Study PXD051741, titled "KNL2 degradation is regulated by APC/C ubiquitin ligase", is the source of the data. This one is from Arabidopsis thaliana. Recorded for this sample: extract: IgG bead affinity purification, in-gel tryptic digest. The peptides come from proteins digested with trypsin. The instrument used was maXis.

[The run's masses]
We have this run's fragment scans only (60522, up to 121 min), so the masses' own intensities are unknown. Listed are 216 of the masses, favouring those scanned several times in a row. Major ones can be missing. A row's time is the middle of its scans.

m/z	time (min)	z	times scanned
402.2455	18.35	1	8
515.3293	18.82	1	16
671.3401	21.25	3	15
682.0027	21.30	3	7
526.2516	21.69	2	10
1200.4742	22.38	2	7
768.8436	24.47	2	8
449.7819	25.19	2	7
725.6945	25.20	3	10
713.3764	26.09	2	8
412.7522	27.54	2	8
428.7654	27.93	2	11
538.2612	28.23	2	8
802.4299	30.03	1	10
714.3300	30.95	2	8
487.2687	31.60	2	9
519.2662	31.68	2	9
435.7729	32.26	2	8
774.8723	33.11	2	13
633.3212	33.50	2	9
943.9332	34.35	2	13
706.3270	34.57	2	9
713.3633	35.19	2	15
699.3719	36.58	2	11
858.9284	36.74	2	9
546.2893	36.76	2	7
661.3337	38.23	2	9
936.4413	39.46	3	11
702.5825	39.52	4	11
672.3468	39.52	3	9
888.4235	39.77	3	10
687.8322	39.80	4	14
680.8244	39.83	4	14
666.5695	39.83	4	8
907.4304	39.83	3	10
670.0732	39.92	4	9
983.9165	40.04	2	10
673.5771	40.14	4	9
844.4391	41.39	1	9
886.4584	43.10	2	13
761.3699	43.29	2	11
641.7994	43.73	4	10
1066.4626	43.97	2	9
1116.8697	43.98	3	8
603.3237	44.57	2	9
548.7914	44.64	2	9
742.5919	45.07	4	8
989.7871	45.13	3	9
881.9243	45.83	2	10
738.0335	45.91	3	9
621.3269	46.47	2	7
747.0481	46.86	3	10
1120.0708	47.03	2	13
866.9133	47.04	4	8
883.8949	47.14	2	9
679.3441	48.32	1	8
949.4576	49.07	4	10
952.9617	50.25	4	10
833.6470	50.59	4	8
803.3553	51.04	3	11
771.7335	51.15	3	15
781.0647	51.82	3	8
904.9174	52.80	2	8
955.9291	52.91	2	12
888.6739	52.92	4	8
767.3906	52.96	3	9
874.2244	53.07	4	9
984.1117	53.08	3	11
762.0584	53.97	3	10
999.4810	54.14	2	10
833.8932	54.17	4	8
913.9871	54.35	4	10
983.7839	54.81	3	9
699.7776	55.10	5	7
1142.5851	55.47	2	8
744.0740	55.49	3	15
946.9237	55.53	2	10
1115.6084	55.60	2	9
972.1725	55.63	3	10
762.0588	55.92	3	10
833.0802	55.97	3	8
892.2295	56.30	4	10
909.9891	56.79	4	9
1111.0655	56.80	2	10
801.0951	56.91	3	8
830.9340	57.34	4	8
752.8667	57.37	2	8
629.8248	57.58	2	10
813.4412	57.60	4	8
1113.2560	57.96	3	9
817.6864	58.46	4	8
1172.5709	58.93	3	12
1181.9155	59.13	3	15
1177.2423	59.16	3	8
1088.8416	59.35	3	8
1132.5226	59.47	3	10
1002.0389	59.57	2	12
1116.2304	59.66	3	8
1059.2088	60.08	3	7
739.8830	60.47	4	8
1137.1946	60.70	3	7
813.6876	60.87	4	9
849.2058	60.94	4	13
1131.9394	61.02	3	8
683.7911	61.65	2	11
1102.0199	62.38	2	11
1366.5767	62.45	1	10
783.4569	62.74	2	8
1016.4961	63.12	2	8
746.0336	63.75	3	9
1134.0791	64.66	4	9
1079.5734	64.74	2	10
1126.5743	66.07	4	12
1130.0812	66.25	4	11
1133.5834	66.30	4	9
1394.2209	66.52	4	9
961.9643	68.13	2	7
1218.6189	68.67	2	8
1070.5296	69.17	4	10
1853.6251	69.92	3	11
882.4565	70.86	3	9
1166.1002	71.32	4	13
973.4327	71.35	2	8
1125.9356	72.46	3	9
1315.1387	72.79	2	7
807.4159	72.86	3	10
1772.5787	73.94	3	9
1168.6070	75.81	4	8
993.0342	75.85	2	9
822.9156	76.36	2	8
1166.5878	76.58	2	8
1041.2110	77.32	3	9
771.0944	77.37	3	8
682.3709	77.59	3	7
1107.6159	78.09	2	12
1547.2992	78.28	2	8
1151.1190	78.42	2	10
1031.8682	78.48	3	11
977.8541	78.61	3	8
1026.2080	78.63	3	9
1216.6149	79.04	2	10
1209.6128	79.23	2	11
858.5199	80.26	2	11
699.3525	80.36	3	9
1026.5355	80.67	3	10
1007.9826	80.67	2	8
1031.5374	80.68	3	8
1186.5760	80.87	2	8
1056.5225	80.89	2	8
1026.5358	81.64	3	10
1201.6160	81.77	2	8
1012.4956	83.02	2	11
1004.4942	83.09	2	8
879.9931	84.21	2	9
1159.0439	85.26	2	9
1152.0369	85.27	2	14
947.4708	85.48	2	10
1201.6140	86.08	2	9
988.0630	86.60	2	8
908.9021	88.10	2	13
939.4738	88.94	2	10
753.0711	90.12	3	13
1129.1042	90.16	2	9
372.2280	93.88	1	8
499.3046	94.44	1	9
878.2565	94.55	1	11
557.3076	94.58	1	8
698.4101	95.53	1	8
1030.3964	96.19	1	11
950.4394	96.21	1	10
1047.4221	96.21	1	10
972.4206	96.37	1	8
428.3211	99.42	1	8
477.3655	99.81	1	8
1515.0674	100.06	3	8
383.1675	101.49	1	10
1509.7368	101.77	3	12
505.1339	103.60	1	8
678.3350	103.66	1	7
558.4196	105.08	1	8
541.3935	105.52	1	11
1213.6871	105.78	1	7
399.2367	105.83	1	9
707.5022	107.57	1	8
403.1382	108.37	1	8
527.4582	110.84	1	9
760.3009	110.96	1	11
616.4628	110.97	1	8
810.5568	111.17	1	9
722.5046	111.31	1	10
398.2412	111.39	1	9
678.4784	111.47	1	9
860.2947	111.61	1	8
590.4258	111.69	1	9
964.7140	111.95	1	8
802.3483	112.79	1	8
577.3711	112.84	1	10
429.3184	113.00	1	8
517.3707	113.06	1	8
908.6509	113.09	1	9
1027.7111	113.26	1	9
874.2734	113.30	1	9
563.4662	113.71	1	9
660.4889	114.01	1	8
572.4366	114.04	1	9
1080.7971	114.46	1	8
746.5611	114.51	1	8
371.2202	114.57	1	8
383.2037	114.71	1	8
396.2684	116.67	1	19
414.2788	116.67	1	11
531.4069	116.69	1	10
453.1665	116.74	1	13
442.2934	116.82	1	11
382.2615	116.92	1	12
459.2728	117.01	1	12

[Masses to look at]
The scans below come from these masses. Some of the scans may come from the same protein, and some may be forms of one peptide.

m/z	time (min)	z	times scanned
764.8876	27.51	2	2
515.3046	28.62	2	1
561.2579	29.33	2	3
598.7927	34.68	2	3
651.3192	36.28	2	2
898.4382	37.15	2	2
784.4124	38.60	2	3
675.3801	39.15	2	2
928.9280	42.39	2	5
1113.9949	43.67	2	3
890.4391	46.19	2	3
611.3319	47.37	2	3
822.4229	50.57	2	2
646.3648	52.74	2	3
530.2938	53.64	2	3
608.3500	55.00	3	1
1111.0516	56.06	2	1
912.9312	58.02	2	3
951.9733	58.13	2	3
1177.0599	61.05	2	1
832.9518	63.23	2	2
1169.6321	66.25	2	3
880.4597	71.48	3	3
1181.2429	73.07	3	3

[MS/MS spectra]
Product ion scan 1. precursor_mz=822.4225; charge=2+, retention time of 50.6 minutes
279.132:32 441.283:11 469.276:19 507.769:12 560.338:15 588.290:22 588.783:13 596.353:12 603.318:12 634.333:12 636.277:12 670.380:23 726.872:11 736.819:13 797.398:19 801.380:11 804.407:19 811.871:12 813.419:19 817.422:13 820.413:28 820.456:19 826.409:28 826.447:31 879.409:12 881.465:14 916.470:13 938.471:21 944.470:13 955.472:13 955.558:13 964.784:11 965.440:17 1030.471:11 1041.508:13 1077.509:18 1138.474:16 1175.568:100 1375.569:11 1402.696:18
Ranked matches:
- QLNLPPQFSLSDER, probability 60%
- another sequence or form, probability 40%
Assignments: 1175.568: y10 | 588.290: y10(2+) | 1402.696: y12 | 469.276: b4 | 441.283: a4 | 813.419: parent-H2O(2+)

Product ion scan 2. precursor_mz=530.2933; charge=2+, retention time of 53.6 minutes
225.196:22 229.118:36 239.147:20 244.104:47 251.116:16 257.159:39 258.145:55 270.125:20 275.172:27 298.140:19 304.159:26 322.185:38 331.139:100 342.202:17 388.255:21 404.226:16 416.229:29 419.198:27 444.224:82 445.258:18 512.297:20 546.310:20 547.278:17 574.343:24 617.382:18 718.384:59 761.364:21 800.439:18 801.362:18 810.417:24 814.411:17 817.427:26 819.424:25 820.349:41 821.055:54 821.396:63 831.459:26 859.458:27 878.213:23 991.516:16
Ranked matches:
- DLISGWIQK, probability 99%
Assignments: 275.172: y2 | 388.255: y3 | 574.343: y4 | 718.384: y6 | 831.459: y7 | 229.118: b2 | 342.202: b3 | 257.159: y2-H2O | 258.145: y2-NH3 | 331.139: internal SGW | 444.224: internal ISGW

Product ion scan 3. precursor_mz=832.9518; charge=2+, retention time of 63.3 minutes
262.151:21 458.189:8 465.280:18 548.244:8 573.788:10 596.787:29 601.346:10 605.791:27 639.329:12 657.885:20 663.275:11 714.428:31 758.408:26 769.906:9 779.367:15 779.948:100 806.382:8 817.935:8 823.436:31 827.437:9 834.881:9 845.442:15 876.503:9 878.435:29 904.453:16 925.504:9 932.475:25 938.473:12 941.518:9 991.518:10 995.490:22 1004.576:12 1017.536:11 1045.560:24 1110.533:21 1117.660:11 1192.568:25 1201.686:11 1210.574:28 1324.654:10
Ranked matches:
- SGFQQIQLDIQFLK, probability 60%
- another sequence or form, probability 40%
Assignments: 876.503: y7 | 1004.576: y8 | 1117.660: y9 | 548.244: b5

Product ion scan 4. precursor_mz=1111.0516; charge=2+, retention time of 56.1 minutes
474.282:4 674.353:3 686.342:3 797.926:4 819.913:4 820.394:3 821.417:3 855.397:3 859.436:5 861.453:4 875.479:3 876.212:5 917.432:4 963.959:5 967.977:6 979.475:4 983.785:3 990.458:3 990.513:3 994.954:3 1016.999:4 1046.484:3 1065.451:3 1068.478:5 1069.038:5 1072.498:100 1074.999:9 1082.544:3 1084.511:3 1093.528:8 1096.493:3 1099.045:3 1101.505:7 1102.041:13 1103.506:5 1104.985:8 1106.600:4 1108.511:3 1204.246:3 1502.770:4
Ranked matches:
- TSVTGSWSQNAIQTTNAWLR, probability 60%
- another sequence or form, probability 40%
Assignments: 474.282: y3 | 861.453: y7 | 1502.770: y13 | 1016.999: y18(2+) | 1101.505: b11-H2O | 1102.041: parent-H2O(2+)

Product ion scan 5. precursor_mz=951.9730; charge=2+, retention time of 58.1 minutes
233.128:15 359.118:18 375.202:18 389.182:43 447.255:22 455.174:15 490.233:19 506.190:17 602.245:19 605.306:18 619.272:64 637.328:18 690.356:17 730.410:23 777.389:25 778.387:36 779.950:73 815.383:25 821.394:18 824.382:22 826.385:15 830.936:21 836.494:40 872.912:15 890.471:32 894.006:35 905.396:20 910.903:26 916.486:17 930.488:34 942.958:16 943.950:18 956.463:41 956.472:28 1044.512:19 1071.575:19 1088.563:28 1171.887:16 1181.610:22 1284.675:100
Ranked matches:
- FLNDEPVSAAELEEAIR, probability 90%
Assignments: 730.410: y6 | 930.488: y8 | 1088.563: y10 | 1284.675: y12 | 375.202: b3 | 490.233: b4 | 619.272: b5 | 815.383: b7 | 1044.512: b10 | 602.245: b5-NH3 | 942.958: parent-H2O(2+) | 359.118: internal NDE

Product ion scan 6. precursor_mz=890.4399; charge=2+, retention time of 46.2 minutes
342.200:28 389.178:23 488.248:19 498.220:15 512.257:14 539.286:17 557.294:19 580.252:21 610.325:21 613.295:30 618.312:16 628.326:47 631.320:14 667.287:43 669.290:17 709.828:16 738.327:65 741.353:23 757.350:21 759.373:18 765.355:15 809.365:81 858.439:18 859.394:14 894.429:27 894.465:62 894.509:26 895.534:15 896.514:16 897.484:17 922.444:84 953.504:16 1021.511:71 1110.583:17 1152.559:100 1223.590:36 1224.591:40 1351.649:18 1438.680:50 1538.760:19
Ranked matches: none found

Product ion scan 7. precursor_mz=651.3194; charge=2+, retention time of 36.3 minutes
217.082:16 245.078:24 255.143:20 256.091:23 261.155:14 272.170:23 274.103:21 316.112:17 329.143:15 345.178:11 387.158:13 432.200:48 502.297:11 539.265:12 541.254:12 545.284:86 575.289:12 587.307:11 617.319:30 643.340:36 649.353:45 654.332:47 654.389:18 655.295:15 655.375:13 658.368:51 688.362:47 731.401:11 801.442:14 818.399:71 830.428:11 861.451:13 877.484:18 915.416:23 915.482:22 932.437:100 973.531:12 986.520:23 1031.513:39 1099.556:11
Ranked matches:
- DEAANLADQLNK, probability 99%
Assignments: 261.155: y2 | 502.297: y4 | 617.319: y5 | 688.362: y6 | 801.442: y7 | 915.482: y8 | 986.520: y9 | 245.078: b2 | 316.112: b3 | 217.082: a2

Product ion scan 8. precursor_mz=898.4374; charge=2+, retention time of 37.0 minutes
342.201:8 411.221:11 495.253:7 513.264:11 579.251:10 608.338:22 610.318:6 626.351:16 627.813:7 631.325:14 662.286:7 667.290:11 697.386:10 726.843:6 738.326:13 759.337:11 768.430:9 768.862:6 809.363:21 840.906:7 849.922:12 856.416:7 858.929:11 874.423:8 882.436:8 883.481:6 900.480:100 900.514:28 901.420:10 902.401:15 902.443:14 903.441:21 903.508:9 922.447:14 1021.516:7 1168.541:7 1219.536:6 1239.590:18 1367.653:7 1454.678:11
Ranked matches: unknown

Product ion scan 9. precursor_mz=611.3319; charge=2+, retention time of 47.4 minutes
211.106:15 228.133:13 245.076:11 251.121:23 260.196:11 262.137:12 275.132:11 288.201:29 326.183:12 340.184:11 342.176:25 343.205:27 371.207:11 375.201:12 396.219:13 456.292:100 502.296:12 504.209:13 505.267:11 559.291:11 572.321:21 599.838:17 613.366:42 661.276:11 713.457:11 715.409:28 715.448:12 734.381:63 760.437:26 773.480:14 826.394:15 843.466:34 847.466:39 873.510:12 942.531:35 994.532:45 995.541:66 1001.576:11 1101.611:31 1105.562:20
Ranked matches:
- VQFIYDLPAR, probability 99%
Assignments: 343.205: y3 | 456.292: y4 | 734.381: y6 | 847.466: y7 | 994.532: y8 | 228.133: b2 | 375.201: b3 | 326.183: y3-NH3 | 1105.562: y9-NH3 | 211.106: b2-NH3 | 505.267: internal IYDL
Apparently also in the isolation window: FMVQNVVDLR [z=2] - 288.201: y2 | 502.296: y4 | 715.409: y6 | 843.466: y7 | 942.531: y8

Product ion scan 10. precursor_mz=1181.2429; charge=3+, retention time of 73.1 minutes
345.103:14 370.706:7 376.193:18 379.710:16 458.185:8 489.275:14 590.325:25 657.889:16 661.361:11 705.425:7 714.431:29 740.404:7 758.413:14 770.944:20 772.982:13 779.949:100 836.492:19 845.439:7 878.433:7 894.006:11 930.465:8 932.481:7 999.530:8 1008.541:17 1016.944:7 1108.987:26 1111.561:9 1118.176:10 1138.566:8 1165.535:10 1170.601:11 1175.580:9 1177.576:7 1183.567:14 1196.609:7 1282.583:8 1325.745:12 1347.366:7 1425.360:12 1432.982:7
Ranked matches:
- GVQPLLDGVVSFLPSPNEVNNYALDQNNNEER, probability 60%
- another sequence or form, probability 40%
Assignments: 1016.944: y17(2+) | 1108.987: y19(2+) | 1165.535: y20(2+) | 1282.583: y22(2+) | 1325.745: b13 | 1175.580: parent-NH3(3+)

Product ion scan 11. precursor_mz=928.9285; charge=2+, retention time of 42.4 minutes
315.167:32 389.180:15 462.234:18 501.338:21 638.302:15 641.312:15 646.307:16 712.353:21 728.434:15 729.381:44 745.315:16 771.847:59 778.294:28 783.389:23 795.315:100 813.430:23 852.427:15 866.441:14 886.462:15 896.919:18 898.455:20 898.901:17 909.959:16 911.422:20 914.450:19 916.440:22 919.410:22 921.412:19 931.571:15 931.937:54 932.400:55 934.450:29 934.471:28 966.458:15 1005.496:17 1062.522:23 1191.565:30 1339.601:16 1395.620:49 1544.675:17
Ranked matches:
- SNIFGM(ox)EGNM(ox)DQLLQK, probability 90%
Assignments: 501.338: y4 | 1005.496: y8 | 1062.522: y9 | 1191.565: y10 | 1395.620: y12 | 771.847: y13(2+) | 315.167: b3 | 462.234: b4

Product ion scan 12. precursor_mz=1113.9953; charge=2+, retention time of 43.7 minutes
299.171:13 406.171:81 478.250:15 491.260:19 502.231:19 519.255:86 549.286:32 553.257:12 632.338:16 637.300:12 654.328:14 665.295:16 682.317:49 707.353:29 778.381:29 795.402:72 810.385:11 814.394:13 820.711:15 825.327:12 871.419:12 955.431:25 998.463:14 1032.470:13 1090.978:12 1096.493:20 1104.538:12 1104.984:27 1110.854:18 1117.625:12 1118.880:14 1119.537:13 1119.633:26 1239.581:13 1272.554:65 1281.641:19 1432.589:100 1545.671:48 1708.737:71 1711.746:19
Ranked matches:
- GYNAIYIC(cam)GTDEYGTATETK, probability 90%
Assignments: 478.250: y4 | 549.286: y5 | 707.353: y7 | 1272.554: y12 | 1432.589: y13 | 1545.671: y14 | 1708.737: y15 | 406.171: b4 | 519.255: b5 | 682.317: b6 | 795.402: b7 | 955.431: b8 | 502.231: b5-NH3 | 665.295: b6-NH3 | 778.381: b7-NH3 | 491.260: a5 | 1104.984: parent-H2O(2+) | 299.171: internal NAI

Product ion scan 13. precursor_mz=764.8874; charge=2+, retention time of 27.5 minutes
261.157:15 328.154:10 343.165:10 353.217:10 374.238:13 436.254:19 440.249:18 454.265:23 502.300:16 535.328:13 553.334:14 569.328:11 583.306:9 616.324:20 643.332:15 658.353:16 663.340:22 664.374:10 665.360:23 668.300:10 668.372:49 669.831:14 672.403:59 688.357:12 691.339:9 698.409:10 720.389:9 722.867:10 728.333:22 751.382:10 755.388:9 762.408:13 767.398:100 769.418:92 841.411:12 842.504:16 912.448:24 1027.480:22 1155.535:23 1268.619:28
Relative to scan 7, this peptide measures about 227.14 Da heavier. Recurring here: scan 7's y2, y4 and y6.
Ranked matches:
- ARDEAANLADQLNK, probability 90%
Assignments: 261.157: y2 | 374.238: y3 | 502.300: y4 | 688.357: y6 | 728.333: b7 | 841.411: b8 | 912.448: b9 | 1027.480: b10 | 1155.535: b11 | 1268.619: b12

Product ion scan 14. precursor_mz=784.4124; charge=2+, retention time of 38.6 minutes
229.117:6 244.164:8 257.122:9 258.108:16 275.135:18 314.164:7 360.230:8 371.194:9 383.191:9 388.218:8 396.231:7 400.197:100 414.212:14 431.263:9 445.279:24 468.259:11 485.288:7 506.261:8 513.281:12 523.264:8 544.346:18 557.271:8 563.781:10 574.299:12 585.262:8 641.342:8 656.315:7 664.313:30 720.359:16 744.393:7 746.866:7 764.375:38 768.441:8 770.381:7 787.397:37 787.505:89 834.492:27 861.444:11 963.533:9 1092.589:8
Ranked matches:
- VEFTQESVVTTTVK, probability 60%
- another sequence or form, probability 40%
Assignments: 834.492: y8 | 963.533: y9 | 229.117: b2

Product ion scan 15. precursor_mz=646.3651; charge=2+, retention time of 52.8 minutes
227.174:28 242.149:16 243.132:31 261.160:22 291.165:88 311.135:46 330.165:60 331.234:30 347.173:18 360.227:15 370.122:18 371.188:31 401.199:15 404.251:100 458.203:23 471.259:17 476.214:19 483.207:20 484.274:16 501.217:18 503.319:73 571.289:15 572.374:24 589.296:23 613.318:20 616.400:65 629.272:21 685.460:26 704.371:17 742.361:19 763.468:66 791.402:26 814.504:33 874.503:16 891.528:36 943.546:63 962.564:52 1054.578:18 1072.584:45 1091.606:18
Ranked matches:
- SLEAQFLVLSGK, probability 99%
Assignments: 291.165: y3 | 404.251: y4 | 503.319: y5 | 616.400: y6 | 763.468: y7 | 891.528: y8 | 962.564: y9 | 1091.606: y10 | 330.165: b3 | 401.199: b4 | 874.503: y8-NH3 | 243.132: internal LE | 261.160: internal FL | 347.173: internal AQF | 360.227: internal FLV | 476.214: internal EAQF

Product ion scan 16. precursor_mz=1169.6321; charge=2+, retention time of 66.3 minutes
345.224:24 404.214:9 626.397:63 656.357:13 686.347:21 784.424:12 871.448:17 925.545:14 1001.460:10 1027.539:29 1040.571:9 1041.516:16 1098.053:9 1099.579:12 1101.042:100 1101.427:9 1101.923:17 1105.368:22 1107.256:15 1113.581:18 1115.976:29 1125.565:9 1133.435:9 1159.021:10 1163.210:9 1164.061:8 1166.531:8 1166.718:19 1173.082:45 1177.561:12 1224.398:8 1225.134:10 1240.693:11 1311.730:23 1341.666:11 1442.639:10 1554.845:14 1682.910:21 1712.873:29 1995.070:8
Ranked matches:
- VDIASAVGASGVALSDEGLPAIVAR, probability 90%
Assignments: 345.224: y3 | 626.397: y6 | 925.545: y9 | 1040.571: y10 | 1240.693: y12 | 1311.730: y13 | 1554.845: y16 | 1682.910: y18 | 656.357: b7 | 784.424: b9 | 871.448: b10 | 1027.539: b12 | 1712.873: b19

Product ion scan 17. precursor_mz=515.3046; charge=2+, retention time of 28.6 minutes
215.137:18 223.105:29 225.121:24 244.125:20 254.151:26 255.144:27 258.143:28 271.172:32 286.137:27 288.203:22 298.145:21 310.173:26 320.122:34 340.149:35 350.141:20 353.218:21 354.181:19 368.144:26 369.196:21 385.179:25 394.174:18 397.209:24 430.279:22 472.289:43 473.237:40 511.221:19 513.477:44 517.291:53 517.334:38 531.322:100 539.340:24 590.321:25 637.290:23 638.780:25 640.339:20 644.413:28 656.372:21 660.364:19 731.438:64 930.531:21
Ranked matches:
- VAQSITAAIR, probability 99%
Assignments: 288.203: y2 | 430.279: y4 | 531.322: y5 | 644.413: y6 | 731.438: y7 | 930.531: y9 | 271.172: a3

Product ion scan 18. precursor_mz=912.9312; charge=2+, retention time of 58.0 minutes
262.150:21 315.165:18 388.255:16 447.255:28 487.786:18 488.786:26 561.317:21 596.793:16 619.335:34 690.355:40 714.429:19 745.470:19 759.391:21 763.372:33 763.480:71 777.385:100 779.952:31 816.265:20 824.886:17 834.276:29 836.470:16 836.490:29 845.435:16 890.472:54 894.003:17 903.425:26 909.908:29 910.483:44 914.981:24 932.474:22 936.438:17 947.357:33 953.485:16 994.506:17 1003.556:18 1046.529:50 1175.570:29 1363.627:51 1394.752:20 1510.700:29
Ranked matches:
- SNIFGMEGNMDQLLQK, probability 90%
Assignments: 388.255: y3 | 1046.529: y9 | 1175.570: y10 | 1363.627: y12 | 1510.700: y13 | 315.165: b3

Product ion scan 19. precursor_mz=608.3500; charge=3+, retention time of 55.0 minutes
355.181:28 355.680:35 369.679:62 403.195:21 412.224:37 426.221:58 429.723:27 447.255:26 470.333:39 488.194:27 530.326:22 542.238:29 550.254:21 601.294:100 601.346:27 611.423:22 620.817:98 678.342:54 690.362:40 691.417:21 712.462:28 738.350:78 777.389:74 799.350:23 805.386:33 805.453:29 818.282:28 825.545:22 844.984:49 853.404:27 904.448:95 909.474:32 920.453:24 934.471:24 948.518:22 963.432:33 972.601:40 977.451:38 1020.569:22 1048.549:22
Ranked matches:
- IRDTDHLFIELPLLK, probability 99%
Assignments: 470.333: y4 | 712.462: y6 | 825.545: y7 | 972.601: y8 | 601.294: b5 | 738.350: b6 | 369.679: b6(2+) | 426.221: b7(2+) | 620.817: b10(2+)

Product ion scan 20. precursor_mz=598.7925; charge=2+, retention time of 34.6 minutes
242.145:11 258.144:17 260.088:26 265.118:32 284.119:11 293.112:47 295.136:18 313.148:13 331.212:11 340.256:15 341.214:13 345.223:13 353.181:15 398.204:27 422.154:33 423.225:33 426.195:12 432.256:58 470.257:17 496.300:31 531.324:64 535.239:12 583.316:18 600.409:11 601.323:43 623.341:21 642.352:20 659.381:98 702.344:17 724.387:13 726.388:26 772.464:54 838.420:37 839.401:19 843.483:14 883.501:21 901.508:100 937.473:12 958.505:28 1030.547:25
Ranked matches:
- SDGVNTSLFEK, probability 90%
Assignments: 423.225: y3 | 623.341: y5 | 724.387: y6 | 260.088: b3 | 258.144: y2-H2O
Apparently also in the isolation window: YEELQVTVGR [z=2] - 293.112: b2 | 331.212: y3 | 422.154: b3 | 432.256: y4 | 531.324: y5 | 535.239: b4 | 659.381: y6 | 772.464: y7 | 901.508: y8

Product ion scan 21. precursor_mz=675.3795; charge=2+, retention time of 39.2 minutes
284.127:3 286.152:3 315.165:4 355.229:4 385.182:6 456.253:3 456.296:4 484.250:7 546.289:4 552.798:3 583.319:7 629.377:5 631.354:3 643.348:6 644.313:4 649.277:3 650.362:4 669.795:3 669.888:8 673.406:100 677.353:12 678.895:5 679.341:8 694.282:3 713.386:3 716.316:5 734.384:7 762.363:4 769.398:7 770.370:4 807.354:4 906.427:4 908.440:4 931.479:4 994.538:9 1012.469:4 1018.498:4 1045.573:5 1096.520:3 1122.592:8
Against scan 9, this peptide measures about 128.10 Da heavier. Shared peaks include scan 9's y4, y6 and y8.
Ranked matches:
- KVQFIYDLPAR, probability 90%
Assignments: 456.296: y4 | 734.384: y6 | 994.538: y8 | 1122.592: y9 | 552.798: b9(2+)

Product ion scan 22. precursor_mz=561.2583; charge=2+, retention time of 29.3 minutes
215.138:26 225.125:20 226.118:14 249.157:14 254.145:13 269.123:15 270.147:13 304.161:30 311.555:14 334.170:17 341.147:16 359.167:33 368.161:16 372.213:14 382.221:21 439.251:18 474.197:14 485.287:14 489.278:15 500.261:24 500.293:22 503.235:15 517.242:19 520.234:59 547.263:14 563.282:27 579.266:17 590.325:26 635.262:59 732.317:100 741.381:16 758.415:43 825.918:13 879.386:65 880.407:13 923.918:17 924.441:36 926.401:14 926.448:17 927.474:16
Ranked matches:
- EIFPDSEER, probability 99%
Assignments: 304.161: y2 | 520.234: y4 | 635.262: y5 | 732.317: y6 | 879.386: y7 | 225.125: b2-H2O | 215.138: a2

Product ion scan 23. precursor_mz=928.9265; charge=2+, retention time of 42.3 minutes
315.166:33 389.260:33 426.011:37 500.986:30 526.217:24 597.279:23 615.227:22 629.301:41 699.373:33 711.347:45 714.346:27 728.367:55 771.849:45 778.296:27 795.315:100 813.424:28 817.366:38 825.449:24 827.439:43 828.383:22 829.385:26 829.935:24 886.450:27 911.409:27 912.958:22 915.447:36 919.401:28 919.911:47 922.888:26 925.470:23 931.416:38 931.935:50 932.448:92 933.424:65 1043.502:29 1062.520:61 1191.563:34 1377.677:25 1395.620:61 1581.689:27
The same precursor as scan 11 and at about the same time. Shared peaks include scan 11's b3, y9, y10, y12 and y13(2+).
Ranked matches:
- SNIFGM(ox)EGNM(ox)DQLLQK, probability 90%
Assignments: 1062.520: y9 | 1191.563: y10 | 1395.620: y12 | 771.849: y13(2+) | 828.383: y14(2+) | 315.166: b3

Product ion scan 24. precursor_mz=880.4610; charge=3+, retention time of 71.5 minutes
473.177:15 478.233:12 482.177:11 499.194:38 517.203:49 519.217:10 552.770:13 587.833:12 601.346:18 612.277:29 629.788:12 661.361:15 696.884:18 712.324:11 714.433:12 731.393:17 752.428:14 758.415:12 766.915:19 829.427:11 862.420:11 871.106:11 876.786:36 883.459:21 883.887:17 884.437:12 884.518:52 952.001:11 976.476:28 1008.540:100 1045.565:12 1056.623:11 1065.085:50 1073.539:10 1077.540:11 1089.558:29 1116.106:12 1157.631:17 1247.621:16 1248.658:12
Ranked matches:
- QLVAQGHVLDLFASALDQVGVAEMK, probability 90%
Assignments: 478.233: y4 | 976.476: y9 | 1089.558: y10 | 1247.621: y12 | 587.833: b11(2+) | 661.361: b12(2+) | 696.884: b13(2+) | 1157.631: b11-NH3 | 731.393: b14-H2O(2+) | 766.915: b15-H2O(2+)

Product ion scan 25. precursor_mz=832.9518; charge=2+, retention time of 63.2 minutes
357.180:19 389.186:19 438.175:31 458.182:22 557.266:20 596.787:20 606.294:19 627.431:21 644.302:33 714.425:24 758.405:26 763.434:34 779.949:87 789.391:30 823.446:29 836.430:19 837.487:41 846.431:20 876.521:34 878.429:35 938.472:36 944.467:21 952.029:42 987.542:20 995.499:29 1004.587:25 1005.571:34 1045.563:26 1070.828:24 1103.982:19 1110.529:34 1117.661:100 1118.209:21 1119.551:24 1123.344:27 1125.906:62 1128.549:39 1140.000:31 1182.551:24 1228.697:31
Ranked matches:
- SGFQQIQLDIQFLK, probability 90%
Assignments: 763.434: y6 | 876.521: y7 | 1004.587: y8 | 1117.661: y9 | 789.391: b7 | 987.542: y8-NH3 | 1228.697: y10-NH3 | 644.302: b6-NH3 | 357.180: internal QLD

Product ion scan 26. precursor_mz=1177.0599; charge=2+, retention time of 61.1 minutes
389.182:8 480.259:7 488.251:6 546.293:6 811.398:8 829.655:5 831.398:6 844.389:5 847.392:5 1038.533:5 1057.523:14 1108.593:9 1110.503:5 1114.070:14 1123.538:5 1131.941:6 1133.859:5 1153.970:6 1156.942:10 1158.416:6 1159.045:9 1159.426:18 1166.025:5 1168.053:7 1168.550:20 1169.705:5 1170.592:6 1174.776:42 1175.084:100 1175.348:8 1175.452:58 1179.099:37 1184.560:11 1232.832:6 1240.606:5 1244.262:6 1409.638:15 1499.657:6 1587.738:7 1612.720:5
Ranked matches:
- TAM(ox)LISSEGNYYLQASQFWK, probability 60%
- another sequence or form, probability 40%
Assignments: 480.259: y3 | 1170.592: y9 | 546.293: b5 | 1587.738: b14 | 831.398: b8-H2O | 1168.053: parent-H2O(2+) | 1168.550: parent-NH3(2+)

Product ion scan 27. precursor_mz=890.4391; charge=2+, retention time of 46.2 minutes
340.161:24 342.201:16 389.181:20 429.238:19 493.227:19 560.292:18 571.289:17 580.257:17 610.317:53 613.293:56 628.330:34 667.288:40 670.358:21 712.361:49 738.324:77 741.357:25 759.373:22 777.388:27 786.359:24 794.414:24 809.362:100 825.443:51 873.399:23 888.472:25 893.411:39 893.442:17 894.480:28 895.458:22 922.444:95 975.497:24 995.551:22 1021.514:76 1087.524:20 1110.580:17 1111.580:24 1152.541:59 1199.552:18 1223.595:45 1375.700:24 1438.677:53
Ranked matches: no peptide assigned

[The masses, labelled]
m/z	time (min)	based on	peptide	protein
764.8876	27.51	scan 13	ARDEAANLADQLNK	At4g13780
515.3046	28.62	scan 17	VAQSITAAIR	MNU2
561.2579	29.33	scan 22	EIFPDSEER	VPS51
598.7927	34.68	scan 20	SDGVNTSLFEK	VPS51
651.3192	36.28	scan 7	DEAANLADQLNK	At4g13780
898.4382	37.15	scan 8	unknown	-
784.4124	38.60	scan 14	VEFTQESVVTTTVK (uncertain)	VPS51, if the peptide is right
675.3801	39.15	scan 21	KVQFIYDLPAR	VPS51
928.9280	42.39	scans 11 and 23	SNIFGM(ox)EGNM(ox)DQLLQK	VPS51
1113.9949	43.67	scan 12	GYNAIYIC(cam)GTDEYGTATETK	At4g13780
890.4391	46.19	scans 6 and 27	unknown	-
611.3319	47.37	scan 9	VQFIYDLPAR	VPS51
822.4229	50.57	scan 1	QLNLPPQFSLSDER (uncertain)	At4g13780, if the peptide is right
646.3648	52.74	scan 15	SLEAQFLVLSGK	VPS51
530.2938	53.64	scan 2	DLISGWIQK	VPS51
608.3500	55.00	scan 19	IRDTDHLFIELPLLK	At4g13780
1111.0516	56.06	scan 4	TSVTGSWSQNAIQTTNAWLR (uncertain)	At4g13780, if the peptide is right
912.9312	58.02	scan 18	SNIFGMEGNMDQLLQK	VPS51
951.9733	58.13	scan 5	FLNDEPVSAAELEEAIR	MEFG2
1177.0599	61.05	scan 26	TAM(ox)LISSEGNYYLQASQFWK (uncertain)	At4g13780, if the peptide is right
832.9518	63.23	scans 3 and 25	SGFQQIQLDIQFLK	VPS51
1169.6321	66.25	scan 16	VDIASAVGASGVALSDEGLPAIVAR	FZL
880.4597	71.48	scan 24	QLVAQGHVLDLFASALDQVGVAEMK	SEC23F
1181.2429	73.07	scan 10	GVQPLLDGVVSFLPSPNEVNNYALDQNNNEER (uncertain)	MEFG2 (or a close relative), if the peptide is right

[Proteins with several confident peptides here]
- Scans 2, 9, 11, 15, 18, 20, 21, 22, 23 and 25: 8 peptides of Vacuolar protein sorting-associated protein 51 homolog (VPS51, Q0WQ75). These scans cover residues 107-122, 130-140, 156-166, 309-317, 454-462, 470-481 and 707-720 of its 780 residues. Scans 3 and 14 may belong here too.
- Scans 7, 12, 13 and 19: 4 peptides of Methionine--tRNA ligase, cytoplasmic (At4g13780, Q9SVN5). These scans cover residues 55-74, 199-213 and 592-605 of its 797 residues. Scans 1, 4 and 26 may belong here too.